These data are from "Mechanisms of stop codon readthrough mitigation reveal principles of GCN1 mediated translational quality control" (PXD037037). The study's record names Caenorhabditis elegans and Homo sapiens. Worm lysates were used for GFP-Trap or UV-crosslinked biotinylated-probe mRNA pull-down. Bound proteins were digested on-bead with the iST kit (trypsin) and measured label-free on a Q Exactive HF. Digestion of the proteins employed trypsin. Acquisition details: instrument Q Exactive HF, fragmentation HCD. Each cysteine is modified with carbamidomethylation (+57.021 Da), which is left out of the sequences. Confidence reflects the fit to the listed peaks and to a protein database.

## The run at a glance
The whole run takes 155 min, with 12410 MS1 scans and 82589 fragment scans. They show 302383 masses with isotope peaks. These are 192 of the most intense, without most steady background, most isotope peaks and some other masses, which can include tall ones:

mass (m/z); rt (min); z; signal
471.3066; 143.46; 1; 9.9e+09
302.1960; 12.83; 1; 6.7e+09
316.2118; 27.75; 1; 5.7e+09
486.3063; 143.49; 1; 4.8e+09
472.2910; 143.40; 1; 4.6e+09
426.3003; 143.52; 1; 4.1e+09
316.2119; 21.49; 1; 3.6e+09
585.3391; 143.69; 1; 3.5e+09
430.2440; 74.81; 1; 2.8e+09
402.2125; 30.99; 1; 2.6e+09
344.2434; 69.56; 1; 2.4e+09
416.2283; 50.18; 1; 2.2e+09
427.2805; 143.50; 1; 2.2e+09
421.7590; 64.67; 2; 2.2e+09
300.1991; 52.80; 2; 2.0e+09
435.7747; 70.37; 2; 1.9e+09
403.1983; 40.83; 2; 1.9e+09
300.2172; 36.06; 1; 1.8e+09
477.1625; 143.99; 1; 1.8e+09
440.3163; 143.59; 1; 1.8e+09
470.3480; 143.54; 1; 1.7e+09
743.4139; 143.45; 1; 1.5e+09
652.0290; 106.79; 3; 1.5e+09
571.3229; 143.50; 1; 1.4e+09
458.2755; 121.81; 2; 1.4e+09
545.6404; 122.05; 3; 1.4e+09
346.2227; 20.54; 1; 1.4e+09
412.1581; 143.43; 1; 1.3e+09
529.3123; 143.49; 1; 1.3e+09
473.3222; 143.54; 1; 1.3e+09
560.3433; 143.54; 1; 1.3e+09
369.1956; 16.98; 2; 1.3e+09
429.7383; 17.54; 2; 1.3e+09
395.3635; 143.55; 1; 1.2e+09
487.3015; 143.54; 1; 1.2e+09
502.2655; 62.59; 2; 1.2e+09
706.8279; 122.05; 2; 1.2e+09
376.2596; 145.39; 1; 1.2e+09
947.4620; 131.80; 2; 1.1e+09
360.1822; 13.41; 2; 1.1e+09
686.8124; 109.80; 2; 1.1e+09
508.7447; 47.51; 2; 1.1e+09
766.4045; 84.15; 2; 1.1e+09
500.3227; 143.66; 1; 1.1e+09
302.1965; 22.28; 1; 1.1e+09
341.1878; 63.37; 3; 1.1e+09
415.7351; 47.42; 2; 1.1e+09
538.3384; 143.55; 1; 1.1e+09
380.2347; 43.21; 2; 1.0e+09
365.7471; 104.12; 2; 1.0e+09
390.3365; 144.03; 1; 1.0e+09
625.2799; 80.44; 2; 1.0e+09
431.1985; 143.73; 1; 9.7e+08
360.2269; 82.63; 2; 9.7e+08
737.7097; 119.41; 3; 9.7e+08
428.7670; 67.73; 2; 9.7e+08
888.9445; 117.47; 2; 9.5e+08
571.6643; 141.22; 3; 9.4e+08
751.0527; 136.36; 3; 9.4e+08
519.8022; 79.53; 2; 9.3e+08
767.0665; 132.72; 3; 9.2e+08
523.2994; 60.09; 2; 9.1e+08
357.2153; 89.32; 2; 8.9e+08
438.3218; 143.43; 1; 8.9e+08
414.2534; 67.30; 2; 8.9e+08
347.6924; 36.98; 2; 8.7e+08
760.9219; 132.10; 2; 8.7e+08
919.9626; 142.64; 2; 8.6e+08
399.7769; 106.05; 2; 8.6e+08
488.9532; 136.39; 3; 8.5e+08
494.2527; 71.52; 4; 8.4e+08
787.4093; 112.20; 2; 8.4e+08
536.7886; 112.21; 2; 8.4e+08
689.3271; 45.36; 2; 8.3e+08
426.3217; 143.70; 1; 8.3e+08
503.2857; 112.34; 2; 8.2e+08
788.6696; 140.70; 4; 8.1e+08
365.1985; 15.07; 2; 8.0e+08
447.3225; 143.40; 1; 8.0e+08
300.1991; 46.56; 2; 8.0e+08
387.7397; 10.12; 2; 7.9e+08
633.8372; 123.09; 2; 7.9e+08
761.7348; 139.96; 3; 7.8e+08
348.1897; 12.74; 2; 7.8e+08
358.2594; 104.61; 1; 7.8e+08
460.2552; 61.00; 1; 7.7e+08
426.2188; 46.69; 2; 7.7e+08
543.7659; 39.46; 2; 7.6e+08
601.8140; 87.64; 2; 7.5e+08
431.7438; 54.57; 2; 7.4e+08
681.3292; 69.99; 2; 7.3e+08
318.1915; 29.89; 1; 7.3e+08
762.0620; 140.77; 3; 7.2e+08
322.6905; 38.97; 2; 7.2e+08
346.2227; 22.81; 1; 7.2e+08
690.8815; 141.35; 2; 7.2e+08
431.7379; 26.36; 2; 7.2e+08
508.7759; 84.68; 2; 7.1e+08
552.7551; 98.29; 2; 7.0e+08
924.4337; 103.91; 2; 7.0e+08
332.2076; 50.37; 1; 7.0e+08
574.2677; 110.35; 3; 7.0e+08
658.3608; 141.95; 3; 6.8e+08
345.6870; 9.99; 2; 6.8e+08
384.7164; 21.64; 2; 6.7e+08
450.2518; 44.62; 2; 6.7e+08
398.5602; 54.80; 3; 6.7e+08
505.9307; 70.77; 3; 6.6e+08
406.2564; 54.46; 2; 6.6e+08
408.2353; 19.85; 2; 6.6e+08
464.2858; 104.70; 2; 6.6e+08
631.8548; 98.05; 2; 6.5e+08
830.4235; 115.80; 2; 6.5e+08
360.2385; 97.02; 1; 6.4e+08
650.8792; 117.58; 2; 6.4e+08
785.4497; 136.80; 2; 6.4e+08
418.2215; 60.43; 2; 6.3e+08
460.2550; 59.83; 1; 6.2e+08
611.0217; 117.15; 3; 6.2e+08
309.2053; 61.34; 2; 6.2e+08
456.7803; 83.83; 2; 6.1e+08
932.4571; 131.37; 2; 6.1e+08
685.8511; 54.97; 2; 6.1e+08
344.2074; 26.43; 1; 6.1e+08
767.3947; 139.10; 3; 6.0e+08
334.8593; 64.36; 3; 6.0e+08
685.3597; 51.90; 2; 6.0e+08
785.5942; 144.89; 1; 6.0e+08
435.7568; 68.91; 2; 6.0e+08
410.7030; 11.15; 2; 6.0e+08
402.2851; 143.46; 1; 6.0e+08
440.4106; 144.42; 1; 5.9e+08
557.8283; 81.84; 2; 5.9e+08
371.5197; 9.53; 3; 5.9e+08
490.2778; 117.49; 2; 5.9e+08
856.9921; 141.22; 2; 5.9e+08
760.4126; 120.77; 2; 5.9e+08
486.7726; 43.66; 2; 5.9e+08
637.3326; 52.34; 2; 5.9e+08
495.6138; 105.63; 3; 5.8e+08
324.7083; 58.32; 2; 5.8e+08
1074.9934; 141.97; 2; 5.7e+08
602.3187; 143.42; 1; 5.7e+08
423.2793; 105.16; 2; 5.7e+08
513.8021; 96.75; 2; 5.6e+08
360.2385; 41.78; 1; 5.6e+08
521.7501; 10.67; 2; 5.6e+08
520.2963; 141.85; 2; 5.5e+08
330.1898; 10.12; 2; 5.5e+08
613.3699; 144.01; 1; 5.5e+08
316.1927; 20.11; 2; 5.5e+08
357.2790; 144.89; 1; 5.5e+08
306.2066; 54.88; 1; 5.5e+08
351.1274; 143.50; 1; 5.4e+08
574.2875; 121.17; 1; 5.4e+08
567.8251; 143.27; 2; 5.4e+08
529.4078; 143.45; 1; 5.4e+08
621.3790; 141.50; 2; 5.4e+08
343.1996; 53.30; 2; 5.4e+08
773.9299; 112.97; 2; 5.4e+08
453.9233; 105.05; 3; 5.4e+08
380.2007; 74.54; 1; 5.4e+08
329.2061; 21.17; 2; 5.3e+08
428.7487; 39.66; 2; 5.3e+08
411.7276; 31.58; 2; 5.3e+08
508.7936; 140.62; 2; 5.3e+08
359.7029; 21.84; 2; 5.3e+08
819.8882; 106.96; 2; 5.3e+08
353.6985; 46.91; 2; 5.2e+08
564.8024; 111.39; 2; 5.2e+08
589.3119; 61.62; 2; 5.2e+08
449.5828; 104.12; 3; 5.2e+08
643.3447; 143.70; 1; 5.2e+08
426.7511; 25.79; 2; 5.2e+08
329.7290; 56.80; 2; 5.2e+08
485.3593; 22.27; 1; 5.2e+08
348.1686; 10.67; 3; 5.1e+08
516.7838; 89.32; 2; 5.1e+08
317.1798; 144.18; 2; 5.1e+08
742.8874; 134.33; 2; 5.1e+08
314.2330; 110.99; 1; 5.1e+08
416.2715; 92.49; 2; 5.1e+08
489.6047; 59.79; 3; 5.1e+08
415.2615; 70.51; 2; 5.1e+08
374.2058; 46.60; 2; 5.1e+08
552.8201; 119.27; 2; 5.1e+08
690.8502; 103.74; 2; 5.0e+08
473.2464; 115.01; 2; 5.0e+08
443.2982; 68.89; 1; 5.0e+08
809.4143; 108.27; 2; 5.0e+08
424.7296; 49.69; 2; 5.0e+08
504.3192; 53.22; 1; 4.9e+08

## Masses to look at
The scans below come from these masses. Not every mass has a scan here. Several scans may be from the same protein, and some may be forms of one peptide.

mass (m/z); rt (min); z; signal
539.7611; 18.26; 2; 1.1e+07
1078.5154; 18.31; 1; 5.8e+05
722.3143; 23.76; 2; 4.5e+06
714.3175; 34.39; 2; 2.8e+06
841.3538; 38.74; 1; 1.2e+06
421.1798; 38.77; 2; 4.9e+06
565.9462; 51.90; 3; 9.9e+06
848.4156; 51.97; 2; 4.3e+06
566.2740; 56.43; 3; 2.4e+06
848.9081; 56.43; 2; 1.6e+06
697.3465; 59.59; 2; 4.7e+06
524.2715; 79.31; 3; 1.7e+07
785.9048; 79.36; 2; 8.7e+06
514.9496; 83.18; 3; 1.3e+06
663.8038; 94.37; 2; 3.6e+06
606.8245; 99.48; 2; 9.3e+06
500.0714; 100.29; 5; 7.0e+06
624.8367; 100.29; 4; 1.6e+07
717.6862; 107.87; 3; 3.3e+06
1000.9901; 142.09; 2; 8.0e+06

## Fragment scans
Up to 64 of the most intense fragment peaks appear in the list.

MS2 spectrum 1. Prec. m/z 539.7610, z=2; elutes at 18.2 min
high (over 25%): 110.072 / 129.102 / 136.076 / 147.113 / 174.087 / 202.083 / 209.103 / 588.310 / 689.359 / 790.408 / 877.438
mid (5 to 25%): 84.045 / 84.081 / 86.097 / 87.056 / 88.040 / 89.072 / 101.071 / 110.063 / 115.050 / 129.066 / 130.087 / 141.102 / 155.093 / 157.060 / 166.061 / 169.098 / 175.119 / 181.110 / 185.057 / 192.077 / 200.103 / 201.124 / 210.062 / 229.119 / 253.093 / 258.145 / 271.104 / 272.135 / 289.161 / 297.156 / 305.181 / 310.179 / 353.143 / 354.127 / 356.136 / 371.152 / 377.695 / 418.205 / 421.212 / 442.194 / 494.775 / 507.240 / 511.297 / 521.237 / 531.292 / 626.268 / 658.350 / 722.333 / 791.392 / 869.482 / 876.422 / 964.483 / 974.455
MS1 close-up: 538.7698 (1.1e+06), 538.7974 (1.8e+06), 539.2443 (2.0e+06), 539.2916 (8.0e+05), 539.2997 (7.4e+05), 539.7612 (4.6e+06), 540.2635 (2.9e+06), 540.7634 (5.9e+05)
Peaks accounted for: y1 175.119 | y2 289.161 | y3 418.205 | y4 531.292 | y5 588.310 | y6 689.359 | y7 790.408 | y8 877.438 | b2 202.083 | y2-17 272.135 | b2-17 185.057 | b3-18 271.104 | a1 87.056 | a2 174.087 | immonium E-18 84.045 | immonium L/I 86.097
Proposed sequence: NSSTTGLENR
How sure: 99%
Other possibilities: none
Protein: Disks large homolog 1 (dlg-1, G5ECY0)

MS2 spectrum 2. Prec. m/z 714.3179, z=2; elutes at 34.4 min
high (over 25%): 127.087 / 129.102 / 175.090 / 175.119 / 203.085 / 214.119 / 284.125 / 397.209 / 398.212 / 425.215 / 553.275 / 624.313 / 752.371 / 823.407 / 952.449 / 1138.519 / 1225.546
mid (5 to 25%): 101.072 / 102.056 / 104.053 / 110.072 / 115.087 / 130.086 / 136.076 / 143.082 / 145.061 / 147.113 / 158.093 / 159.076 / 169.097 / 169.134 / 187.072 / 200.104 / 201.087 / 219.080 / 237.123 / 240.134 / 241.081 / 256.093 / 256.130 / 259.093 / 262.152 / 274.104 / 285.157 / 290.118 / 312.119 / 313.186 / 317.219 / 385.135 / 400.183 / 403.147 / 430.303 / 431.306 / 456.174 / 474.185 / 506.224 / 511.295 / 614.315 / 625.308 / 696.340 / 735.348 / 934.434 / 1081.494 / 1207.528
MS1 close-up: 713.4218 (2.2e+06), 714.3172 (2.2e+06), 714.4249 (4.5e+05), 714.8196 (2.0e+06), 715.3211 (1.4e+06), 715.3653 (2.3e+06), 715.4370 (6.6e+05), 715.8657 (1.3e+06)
Peaks accounted for: y1 175.119 | y2 262.152 | y3 425.215 | y4 553.275 | y5 624.313 | y6 752.371 | y7 823.407 | y8 952.449 | y9 1081.494 | y10 1138.519 | y11 1225.546 | b2 203.085 | b3 290.118 | y1-17 158.093 | y6-17 735.348 | y8-18 934.434 | y11-18 1207.528 | a2 175.090 | internal SG 145.061 | internal GE-28 159.076 | internal GE 187.072 | internal AQ 200.104 | internal EA 201.087 | internal MS 219.080 | internal EE-18 241.081 | internal SGE-18 256.093 | internal EE 259.093 | internal SGE 274.104 | internal EAQA 400.183 | internal SGEE 403.147 | immonium Q 101.072 | immonium E 102.056 | immonium M 104.053 | immonium Y 136.076
Proposed sequence: AMSGEEAQAQYSR
How sure: 99%
Other possibilities: none
Protein: Disks large homolog 1 (dlg-1, G5ECY0)

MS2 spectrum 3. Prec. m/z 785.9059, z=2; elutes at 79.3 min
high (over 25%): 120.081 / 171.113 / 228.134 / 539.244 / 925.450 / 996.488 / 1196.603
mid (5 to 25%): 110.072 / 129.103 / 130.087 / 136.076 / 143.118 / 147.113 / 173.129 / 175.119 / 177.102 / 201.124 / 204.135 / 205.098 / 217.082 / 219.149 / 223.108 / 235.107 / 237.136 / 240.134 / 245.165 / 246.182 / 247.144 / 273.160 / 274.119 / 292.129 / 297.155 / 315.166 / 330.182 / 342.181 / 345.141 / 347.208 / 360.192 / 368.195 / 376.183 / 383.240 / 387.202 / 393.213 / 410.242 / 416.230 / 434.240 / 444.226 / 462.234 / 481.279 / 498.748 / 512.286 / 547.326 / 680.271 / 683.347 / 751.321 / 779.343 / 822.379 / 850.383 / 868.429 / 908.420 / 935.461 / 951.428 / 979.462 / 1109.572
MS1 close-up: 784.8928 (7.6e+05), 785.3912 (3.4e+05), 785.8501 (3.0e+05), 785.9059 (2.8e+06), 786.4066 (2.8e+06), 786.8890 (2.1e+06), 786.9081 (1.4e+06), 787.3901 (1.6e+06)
Peaks accounted for: y1 147.113 | y2 246.182 | y3 383.240 | y4 512.286 | y6 683.347 | y8 868.429 | y9 925.450 | y10 996.488 | y10^2 498.748 | y11 1109.572 | y12 1196.603 | b2 171.113 | b3 228.134 | b5 462.234 | y1-18 129.103 | y1-17 130.087 | y9-17 908.420 | y10-17 979.462 | b5-18 444.226 | a2 143.118 | a5 434.240 | internal SI-28 173.129 | internal GF-28 177.102 | internal SI 201.124 | internal GF 205.098 | internal FS 235.107 | internal HV 237.136 | internal GFS-18 274.119 | internal GFS 292.129 | immonium H 110.072 | immonium F 120.081
Proposed sequence: GLGFSIAGGQGNEHVK
How sure: 99%
Other possibilities: none
Protein: Disks large homolog 1 (dlg-1, G5ECY0)

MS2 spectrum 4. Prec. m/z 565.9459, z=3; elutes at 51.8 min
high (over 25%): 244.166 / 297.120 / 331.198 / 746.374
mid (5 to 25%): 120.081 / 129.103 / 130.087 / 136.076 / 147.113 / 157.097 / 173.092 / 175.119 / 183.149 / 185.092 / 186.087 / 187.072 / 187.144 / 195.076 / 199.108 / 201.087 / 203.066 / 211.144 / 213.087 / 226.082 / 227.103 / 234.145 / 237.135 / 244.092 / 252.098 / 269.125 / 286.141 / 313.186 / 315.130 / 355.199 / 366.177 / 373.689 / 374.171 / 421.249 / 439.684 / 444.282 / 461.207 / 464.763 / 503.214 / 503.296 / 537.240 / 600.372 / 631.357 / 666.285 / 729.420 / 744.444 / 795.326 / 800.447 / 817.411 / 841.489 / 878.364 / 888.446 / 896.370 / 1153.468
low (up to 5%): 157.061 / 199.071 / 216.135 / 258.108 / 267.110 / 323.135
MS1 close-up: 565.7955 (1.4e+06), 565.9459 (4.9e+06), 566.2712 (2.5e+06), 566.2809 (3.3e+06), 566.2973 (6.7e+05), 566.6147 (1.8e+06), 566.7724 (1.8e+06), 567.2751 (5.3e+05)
Peaks accounted for: y1 147.113 | y2 234.145 | y3 331.198 | y4 444.282 | y6 600.372 | y7 729.420 | y8 800.447 | b2 237.135 | b3 366.177 | b5 537.240 | b5^2 269.125 | b6 666.285 | b7 795.326 | b8 896.370 | b11 1153.468 | y1-18 129.103 | y1-17 130.087 | y2-18 216.135 | y3-18 313.186 | y3-18^2 157.097 | b8-18 878.364 | b8-18^2 439.684 | internal TA 173.092 | internal IP-28 183.149 | internal PS 185.092 | internal GE 187.072 | internal AE 201.087 | internal IP 211.144 | internal AEG 258.108 | internal HE 267.110 | internal EGV 286.141
Proposed sequence: VHENGEETAEGVIPSK
How sure: 99%
Other possibilities: none
Protein: Disks large homolog 1 (dlg-1, G5ECY0)
Probably mixed in: ENAAPEFEPK (2+, m/z 566.27): b2 244.092 | y2 244.166 | b3 315.130 | y6 746.374 | y7 817.411 | y8 888.446

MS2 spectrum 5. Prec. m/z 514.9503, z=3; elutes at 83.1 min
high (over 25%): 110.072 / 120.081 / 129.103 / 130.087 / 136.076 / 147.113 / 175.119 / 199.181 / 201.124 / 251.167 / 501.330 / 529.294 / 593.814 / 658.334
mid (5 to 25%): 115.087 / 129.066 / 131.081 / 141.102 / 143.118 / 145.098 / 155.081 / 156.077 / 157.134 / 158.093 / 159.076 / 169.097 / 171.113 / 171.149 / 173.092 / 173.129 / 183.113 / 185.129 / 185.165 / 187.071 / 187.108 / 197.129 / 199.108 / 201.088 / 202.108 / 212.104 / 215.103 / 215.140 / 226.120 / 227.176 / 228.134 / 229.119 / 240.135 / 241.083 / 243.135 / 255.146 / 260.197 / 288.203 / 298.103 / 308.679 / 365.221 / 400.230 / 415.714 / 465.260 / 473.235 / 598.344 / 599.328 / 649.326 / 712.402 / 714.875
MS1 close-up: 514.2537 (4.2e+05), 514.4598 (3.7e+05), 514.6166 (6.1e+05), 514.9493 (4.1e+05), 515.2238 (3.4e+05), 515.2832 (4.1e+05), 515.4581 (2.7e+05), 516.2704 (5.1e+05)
Peaks accounted for: y1 175.119 | y2 288.203 | y4 501.330 | y4^2 251.167 | y5^2 308.679 | y6^2 365.221 | y8^2 465.260 | y10^2 529.294 | y11^2 593.814 | y12^2 658.334 | y13^2 714.875 | b2 227.176 | y1-17 158.093 | y5-18 598.344 | y5-17 599.328 | y6-17 712.402 | y12-18^2 649.326 | a2 199.181
Proposed sequence: IIEEGAAELDGRLR via the M+1 peak
How sure: 99%
Other possibilities: none
Protein: Disks large homolog 1 (dlg-1, G5ECY0)

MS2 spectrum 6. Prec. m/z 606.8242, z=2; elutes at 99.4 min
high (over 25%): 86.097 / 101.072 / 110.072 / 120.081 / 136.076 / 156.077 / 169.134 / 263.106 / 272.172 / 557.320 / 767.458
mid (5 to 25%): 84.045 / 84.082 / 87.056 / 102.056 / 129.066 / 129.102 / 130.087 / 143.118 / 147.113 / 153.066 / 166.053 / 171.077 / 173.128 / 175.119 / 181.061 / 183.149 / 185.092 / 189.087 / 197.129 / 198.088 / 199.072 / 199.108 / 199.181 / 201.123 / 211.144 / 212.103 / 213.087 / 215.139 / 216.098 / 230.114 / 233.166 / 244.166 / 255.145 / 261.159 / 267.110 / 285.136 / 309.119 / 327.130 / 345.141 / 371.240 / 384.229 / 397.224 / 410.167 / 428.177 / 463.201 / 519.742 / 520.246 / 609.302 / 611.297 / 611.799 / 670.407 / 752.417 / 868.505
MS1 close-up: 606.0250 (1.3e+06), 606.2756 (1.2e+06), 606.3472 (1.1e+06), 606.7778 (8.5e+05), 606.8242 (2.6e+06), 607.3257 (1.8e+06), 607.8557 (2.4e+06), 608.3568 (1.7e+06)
Peaks accounted for: y1 175.119 | y2 272.172 | y3 371.240 | y4 557.320 | y5 670.407 | y6 767.458 | y6^2 384.229 | y7 868.505 | b3 345.141 | y2-17 255.145 | b2-18 199.072 | b3-18 327.130 | b4-18 428.177 | a1 102.056 | a2 189.087 | internal PIW 397.224 | immonium E-18 84.045 | immonium L/I 86.097 | immonium Q 101.072
Proposed sequence: ESQTPIWVPR
How sure: 99%
Other possibilities: none
Protein: Disks large homolog 1 (dlg-1, G5ECY0)

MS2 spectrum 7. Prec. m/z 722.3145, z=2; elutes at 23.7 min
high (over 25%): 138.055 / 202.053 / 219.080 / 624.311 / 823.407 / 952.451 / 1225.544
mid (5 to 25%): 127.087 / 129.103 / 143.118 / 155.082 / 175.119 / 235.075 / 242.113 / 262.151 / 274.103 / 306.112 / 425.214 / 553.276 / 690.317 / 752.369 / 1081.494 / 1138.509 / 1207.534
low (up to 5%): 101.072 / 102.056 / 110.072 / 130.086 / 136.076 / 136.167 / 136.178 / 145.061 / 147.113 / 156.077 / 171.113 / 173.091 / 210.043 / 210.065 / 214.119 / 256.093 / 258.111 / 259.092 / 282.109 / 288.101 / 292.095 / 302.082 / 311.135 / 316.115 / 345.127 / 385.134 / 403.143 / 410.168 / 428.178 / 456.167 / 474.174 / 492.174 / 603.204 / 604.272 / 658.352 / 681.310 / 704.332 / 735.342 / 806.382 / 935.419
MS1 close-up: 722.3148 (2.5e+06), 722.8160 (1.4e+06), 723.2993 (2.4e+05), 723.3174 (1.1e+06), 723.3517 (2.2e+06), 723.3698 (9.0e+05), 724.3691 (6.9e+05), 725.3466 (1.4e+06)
Against scan 2, this peptide measures about 15.99 Da heavier. Recurring here: scan 2's y4, y5, y6, y7, y8, y9, y10 and y11. Shifted by that mass: that scan's b2 to 219.080, b3 to 306.112.
Peaks accounted for: y1 175.119 | y2 262.151 | y3 425.214 | y4 553.276 | y5 624.311 | y6 752.369 | y7 823.407 | y8 952.451 | y9 1081.494 | y10 1138.509 | y11 1225.544 | b2 219.080 | b3 306.112 | b5 492.174 | y6-17 735.342 | y7-17 806.382 | y8-17 935.419 | y11-18 1207.534 | y11-18^2 604.272 | b2-64 155.082 | b3-64 242.113 | b3-18 288.101 | b5-64 428.178 | b6-18 603.204 | p-64^2 690.317 | internal SG 145.061 | internal M(+15.99)S 235.075 | internal SGE-18 256.093 | internal EE 259.092 | internal SGE 274.103 | internal M(+15.99)SG 292.095 | internal GEE 316.115 | internal SGEE 403.143 | immonium Q 101.072 | immonium E 102.056 | immonium Y 136.076
Proposed sequence: AM(+15.99)SGEEAQAQYSR
How sure: 99%
Other possibilities: none
Protein: Disks large homolog 1 (dlg-1, G5ECY0)

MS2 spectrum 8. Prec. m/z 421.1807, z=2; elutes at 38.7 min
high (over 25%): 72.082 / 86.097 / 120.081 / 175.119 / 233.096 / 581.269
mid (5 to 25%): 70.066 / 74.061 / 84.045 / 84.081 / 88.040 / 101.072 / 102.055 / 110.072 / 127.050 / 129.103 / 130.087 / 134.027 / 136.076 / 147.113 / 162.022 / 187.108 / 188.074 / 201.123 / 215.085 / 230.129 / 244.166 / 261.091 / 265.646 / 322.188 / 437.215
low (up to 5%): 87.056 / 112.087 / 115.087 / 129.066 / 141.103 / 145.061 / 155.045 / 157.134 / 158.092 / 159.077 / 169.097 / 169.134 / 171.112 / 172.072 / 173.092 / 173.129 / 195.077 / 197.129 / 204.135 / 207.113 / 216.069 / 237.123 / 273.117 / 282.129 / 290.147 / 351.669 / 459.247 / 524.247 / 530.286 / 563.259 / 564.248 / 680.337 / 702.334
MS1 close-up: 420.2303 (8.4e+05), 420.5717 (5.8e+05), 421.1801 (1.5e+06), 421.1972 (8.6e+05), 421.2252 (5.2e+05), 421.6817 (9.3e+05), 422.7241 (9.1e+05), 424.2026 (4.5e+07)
Peaks accounted for: y1 175.119 | y2 290.147 | y3 437.215 | y4 524.247 | y5 581.269 | b2 261.091 | y1-17 158.092 | y2-17 273.117 | y5-18 563.259 | y5-17 564.248 | y5-18^2 282.129 | a2 233.096 | immonium D 88.040 | immonium R-17 112.087 | immonium F 120.081
Proposed sequence: (+42.01)-MSGSFDR
How sure: 85%
Other possibilities: none
Protein: Homeobox protein DLX-3 (DLX3, O60479, Homo sapiens)

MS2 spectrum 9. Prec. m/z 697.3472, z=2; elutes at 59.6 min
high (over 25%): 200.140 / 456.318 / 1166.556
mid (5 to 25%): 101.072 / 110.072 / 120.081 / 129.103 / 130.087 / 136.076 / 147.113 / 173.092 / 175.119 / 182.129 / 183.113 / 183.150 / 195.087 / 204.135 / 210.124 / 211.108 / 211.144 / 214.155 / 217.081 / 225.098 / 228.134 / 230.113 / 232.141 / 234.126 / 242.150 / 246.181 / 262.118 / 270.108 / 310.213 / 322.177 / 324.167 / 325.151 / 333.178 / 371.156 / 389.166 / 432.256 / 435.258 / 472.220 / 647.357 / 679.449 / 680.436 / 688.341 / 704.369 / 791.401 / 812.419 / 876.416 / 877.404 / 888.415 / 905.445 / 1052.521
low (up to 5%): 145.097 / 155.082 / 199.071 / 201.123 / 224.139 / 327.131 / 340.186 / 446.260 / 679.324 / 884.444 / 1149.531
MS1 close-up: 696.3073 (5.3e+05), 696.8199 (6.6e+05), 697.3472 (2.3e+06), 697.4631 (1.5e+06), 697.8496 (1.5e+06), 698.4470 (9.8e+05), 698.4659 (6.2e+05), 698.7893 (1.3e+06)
Peaks accounted for: y1 175.119 | y2 232.141 | y4 432.256 | y7 704.369 | y8 791.401 | y9 905.445 | y10 1052.521 | y11 1166.556 | b2 228.134 | y9-17 888.415 | y11-17 1149.531 | b2-18 210.124 | b2-17 211.108 | b3-18 324.167 | b3-17 325.151 | b4-17 472.220 | a1 101.072 | a2 200.140 | p-18^2 688.341 | immonium F 120.081
Proposed sequence: QVNFNSGSQSLGR
How sure: 99%
Other possibilities: none
Protein: Disks large homolog 1 (dlg-1, G5ECY0)

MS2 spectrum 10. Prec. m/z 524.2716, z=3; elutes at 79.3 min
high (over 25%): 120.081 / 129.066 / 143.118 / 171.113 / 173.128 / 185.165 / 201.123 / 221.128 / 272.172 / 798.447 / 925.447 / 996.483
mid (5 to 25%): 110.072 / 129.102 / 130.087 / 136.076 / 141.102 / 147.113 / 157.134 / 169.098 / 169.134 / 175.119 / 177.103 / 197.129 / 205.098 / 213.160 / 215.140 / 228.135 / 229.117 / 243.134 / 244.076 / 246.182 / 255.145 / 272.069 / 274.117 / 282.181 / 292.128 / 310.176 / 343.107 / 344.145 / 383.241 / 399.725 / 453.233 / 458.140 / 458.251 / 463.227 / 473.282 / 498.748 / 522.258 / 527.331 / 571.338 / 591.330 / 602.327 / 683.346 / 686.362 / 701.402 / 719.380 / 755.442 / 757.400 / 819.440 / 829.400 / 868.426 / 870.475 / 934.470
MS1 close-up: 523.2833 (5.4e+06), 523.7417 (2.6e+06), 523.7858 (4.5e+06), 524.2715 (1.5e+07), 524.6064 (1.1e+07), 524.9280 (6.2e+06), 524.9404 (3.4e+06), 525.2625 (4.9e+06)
The same neutral mass as scan 3, at another charge and at about the same time. Shared peaks include that scan's y1, y2, y3, y6, y8, y9, y10 and y10^2.
Peaks accounted for: y1 147.113 | y2 246.182 | y3 383.241 | y6 683.346 | y8 868.426 | y9 925.447 | y9^2 463.227 | y10 996.483 | y10^2 498.748 | y15^2 757.400 | b2 171.113 | b3 228.135 | y1-18 129.102 | y1-17 130.087 | a2 143.118 | internal GFS-18 274.117 | internal GFS 292.128 | immonium H 110.072 | immonium F 120.081
Proposed sequence: GLGFSIAGGQGNEHVK
How sure: 99%
Other possibilities: none
Protein: Disks large homolog 1 (dlg-1, G5ECY0)
Probably mixed in: IDDIVM(+15.99)AVR (2+, m/z 524.28): y1 175.119 | b2 229.117 | b3 344.145 | y5 591.330 | y7 819.440 | y8 934.470

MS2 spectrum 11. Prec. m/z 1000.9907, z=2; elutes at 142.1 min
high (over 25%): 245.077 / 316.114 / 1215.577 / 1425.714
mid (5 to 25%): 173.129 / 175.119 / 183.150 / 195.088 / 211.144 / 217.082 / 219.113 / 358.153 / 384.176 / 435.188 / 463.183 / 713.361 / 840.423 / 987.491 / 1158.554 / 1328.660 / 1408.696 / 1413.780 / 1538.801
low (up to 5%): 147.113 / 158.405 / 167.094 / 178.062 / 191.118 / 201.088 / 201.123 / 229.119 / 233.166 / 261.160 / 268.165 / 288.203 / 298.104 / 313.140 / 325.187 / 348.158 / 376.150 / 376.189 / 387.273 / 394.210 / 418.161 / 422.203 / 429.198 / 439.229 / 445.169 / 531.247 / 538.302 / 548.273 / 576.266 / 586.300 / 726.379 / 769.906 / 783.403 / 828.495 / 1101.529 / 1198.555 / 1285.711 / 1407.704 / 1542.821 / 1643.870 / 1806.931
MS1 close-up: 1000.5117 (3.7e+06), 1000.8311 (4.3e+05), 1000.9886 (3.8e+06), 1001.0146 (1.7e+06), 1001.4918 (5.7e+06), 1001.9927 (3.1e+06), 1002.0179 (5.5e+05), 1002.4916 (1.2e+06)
Peaks accounted for: y1 175.119 | y2 288.203 | y4 538.302 | y6 726.379 | y7 783.403 | y8 840.423 | y9 987.491 | y10 1101.529 | y11 1158.554 | y12 1215.577 | y13 1328.660 | y14 1425.714 | y14^2 713.361 | y15 1538.801 | y15^2 769.906 | b2 245.077 | b3 316.114 | b4 463.183 | b5 576.266 | y12-17 1198.555 | y14-18 1407.704 | y14-17 1408.696 | b3-18 298.104 | b4-18 445.169 | a2 217.082 | a4 435.188 | a5 548.273 | internal LP-28 183.150 | internal AF-28 191.118 | internal EA 201.088 | internal LP 211.144 | internal AF 219.113 | internal FL-28 233.166 | internal FL 261.160 | internal PIG 268.165 | internal PIGG 325.187 | internal EAF 348.158 | internal PIGGN 439.229 | internal PIGGNF 586.300
Proposed sequence: DEAFLPIGGNFGGSTSYLR
How sure: 99%
Other possibilities: none
Protein: Disks large homolog 1 (dlg-1, G5ECY0)

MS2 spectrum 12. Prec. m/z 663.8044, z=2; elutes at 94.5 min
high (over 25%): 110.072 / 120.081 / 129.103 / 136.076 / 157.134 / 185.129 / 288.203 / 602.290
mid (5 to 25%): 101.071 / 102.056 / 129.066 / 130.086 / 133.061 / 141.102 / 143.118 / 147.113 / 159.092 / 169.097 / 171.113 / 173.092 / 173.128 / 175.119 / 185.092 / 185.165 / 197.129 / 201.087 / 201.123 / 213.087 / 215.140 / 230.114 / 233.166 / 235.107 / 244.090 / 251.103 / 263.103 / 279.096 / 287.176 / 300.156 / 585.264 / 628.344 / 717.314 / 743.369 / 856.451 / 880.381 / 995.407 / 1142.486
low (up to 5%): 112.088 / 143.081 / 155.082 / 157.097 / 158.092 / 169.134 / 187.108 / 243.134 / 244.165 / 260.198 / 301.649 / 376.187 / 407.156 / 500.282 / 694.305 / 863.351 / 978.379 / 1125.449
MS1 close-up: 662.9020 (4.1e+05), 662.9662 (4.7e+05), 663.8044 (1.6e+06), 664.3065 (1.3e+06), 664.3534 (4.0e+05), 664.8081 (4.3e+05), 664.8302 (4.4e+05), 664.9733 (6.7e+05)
Peaks accounted for: y1 133.061 | y5 602.290 | y5^2 301.649 | y6 717.314 | y7 880.381 | y8 995.407 | y9 1142.486 | b2 185.129 | y2-18 244.090 | y5-17 585.264 | y7-17 863.351 | y8-17 978.379 | y9-17 1125.449 | a2 157.134 | internal PS-28 157.097 | internal PS 185.092 | internal DP 213.087 | internal FD-28 235.107 | internal DY-28 251.103 | internal FD 263.103 | internal DY 279.096 | internal LFD 376.187 | immonium E 102.056 | immonium R-17 112.088 | immonium F 120.081 | immonium Y 136.076
Proposed sequence: ALFDYDPSREN
How sure: 99%
Other possibilities: none
Protein: Disks large homolog 1 (dlg-1, G5ECY0)

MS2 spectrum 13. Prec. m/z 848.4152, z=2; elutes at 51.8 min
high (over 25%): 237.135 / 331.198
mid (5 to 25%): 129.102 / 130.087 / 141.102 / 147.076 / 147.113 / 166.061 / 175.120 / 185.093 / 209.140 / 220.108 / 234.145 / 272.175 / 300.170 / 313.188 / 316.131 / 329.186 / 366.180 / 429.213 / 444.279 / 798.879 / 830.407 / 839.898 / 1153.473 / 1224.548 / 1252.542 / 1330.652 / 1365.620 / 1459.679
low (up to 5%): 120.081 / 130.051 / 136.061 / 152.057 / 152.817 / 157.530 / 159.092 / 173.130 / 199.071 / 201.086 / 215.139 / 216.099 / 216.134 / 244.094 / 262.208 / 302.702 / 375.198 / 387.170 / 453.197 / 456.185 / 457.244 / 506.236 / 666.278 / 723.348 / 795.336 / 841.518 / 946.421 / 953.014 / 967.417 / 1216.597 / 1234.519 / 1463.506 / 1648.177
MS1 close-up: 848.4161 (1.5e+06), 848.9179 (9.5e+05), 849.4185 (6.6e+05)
Same neutral mass as scan 4, at another charge and at about the same time. Shared peaks include scan 4's b3, b6, b7, b11, y1, y2, y3 and y4.
Peaks accounted for: y1 147.113 | y2 234.145 | y3 331.198 | y4 444.279 | y12 1216.597 | y13 1330.652 | y14 1459.679 | y15^2 798.879 | b2 237.135 | b3 366.180 | b6 666.278 | b7 795.336 | b9 967.417 | b11 1153.473 | b12 1252.542 | b13 1365.620 | y1-18 129.102 | y1-17 130.087 | y2-18 216.134 | y3-18 313.188 | b12-18 1234.519 | a2 209.140 | a12 1224.548 | p-17^2 839.898 | internal PS 185.093 | internal AE 201.086 | internal EN-28 216.099 | internal EN 244.094
Proposed sequence: VHENGEETAEGVIPSK
How sure: 99%
Other possibilities: none
Protein: Disks large homolog 1 (dlg-1, G5ECY0)

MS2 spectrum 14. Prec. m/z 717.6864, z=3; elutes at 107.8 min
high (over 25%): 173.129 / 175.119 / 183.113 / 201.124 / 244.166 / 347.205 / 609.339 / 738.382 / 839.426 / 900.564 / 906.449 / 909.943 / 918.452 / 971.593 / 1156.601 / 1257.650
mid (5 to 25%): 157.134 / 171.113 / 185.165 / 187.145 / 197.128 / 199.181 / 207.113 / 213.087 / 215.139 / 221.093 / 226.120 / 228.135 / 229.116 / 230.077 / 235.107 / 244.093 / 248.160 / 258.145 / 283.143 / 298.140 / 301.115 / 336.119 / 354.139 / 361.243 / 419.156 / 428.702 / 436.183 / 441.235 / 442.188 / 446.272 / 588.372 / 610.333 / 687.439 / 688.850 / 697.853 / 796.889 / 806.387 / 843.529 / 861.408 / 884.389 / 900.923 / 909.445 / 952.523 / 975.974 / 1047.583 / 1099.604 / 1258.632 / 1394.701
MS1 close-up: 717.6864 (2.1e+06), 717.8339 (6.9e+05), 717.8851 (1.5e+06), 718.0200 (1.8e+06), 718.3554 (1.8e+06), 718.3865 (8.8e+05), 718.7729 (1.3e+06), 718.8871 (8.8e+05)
Peaks accounted for: y1 175.119 | y3 347.205 | y4 446.272 | y5 609.339 | y6 738.382 | y7 839.426 | y8 952.523 | y10 1156.601 | y11 1257.650 | y12 1394.701 | y12^2 697.853 | y16^2 918.452 | y17^2 975.974 | b2 201.124 | y12-18^2 688.850 | y14-18^2 796.889 | y15-17^2 861.408 | y16-18^2 909.445 | y16-17^2 909.943 | b2-18 183.113 | b3-18 298.140 | a2 173.129 | internal VA 171.113 | internal LT-28 187.145 | internal LT-18 197.128 | internal DP 213.087 | internal LT 215.139 | internal PQ 226.120 | internal TDH 354.139
Proposed sequence: VTDPQTDHTGFLTEYVATR
How sure: 99%
Other possibilities: none
Protein: Mitogen-activated protein kinase mpk-1 (mpk-1, P39745)

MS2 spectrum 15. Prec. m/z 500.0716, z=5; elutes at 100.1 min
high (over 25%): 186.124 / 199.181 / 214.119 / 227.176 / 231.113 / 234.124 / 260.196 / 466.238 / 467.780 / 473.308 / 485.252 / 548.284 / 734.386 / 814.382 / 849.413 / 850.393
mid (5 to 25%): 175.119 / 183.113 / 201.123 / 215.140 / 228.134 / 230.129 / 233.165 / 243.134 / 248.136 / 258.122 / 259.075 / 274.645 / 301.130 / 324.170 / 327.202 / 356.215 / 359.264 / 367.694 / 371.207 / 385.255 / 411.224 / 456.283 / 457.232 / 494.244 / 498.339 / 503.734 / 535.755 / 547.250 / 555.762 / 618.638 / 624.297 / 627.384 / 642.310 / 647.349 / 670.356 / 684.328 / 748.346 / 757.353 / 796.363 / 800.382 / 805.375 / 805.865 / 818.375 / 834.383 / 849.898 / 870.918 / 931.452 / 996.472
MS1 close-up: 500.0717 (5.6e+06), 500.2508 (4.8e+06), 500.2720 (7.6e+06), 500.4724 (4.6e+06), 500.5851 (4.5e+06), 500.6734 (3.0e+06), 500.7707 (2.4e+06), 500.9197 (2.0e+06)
Peaks accounted for: y2 260.196 | y3 359.264 | y4 473.308 | y12^2 670.356 | b2 227.176 | b3 356.215 | b8 931.452 | b8^2 466.238 | b16^3 618.638 | b17^3 642.310 | y4-17 456.283 | b8-18^2 457.232 | a2 199.181 | internal NVL 327.202
Proposed sequence: ILEVDHHSLINTTHENAVNVLK
How sure: 90%
Other possibilities: none
Protein: Disks large homolog 1 (dlg-1, G5ECY0)
Probably mixed in: QFINFDSVHYTK (3+, m/z 500.25): y3 411.224 | y4 548.284 | y5 647.349 | y6 734.386 | y7 849.413 | y8 996.472

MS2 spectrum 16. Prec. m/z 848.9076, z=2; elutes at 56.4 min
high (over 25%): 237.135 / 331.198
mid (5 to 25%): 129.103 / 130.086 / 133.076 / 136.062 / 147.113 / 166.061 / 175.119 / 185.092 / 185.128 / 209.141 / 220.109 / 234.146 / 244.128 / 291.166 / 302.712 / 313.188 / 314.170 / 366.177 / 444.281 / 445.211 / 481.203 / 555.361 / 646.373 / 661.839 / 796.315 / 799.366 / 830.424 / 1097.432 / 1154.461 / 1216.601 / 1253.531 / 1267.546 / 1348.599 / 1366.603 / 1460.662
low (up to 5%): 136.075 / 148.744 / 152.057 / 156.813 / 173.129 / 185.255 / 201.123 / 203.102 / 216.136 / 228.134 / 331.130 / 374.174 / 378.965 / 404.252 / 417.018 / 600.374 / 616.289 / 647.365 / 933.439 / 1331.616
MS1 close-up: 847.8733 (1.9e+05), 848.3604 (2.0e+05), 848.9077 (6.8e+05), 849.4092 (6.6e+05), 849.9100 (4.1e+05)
Relative to scan 4, this peptide measures about 0.98 Da heavier. Shared peaks include that scan's b2, b3, y1, y2, y3, y4 and y6. Shifted by that mass: that scan's b7 to 796.315, b11 to 1154.461.
Peaks accounted for: y1 147.113 | y2 234.146 | y3 331.198 | y4 444.281 | y6 600.374 | y12 1216.601 | y13 1331.616 | y14 1460.662 | y15^2 799.366 | b2 237.135 | b3 366.177 | b4 481.203 | b7 796.315 | b10 1097.432 | b11 1154.461 | b12 1253.531 | b13 1366.603 | y1-18 129.103 | y1-17 130.086 | y2-18 216.136 | y3-18 313.188 | y3-17 314.170 | b13-18 1348.599 | a2 209.141 | internal PS 185.092
Proposed sequence: VHEN(+0.98)GEETAEGVIPSK
How sure: 99%
Other possibilities: none
Protein: Disks large homolog 1 (dlg-1, G5ECY0)

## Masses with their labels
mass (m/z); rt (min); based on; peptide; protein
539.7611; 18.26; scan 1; NSSTTGLENR; dlg-1
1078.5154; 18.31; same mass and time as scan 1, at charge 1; NSSTTGLENR; dlg-1
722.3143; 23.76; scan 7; AM(+15.99)SGEEAQAQYSR; dlg-1
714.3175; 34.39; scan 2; AMSGEEAQAQYSR; dlg-1
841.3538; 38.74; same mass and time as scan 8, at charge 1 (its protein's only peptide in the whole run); (+42.01)-MSGSFDR; DLX3 (rests on one peptide)
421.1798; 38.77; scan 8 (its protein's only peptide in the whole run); (+42.01)-MSGSFDR; DLX3 (rests on one peptide)
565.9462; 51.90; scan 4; VHENGEETAEGVIPSK; dlg-1
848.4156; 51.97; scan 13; VHENGEETAEGVIPSK; dlg-1
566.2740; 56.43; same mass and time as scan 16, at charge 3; VHEN(+0.98)GEETAEGVIPSK; dlg-1
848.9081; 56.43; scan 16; VHEN(+0.98)GEETAEGVIPSK; dlg-1
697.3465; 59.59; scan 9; QVNFNSGSQSLGR; dlg-1
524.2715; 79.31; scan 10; GLGFSIAGGQGNEHVK; dlg-1
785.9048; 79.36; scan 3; GLGFSIAGGQGNEHVK; dlg-1
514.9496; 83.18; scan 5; IIEEGAAELDGRLR via the M+1 peak; dlg-1
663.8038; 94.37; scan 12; ALFDYDPSREN; dlg-1
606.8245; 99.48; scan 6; ESQTPIWVPR; dlg-1
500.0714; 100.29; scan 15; ILEVDHHSLINTTHENAVNVLK; dlg-1
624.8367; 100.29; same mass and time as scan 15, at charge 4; ILEVDHHSLINTTHENAVNVLK; dlg-1
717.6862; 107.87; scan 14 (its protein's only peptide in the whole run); VTDPQTDHTGFLTEYVATR; mpk-1 (rests on one peptide)
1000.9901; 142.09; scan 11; DEAFLPIGGNFGGSTSYLR; dlg-1

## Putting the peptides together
- Scans 1, 2, 3, 4, 5, 6, 7, 9, 10, 11, 12, 13, 15 and 16: 10 peptides of Disks large homolog 1 (dlg-1, G5ECY0). These scans cover residues 290-308, 370-385, 395-408, 413-434, 626-636, 668-683, 696-718, 909-921 and 957-966 of its 967 residues.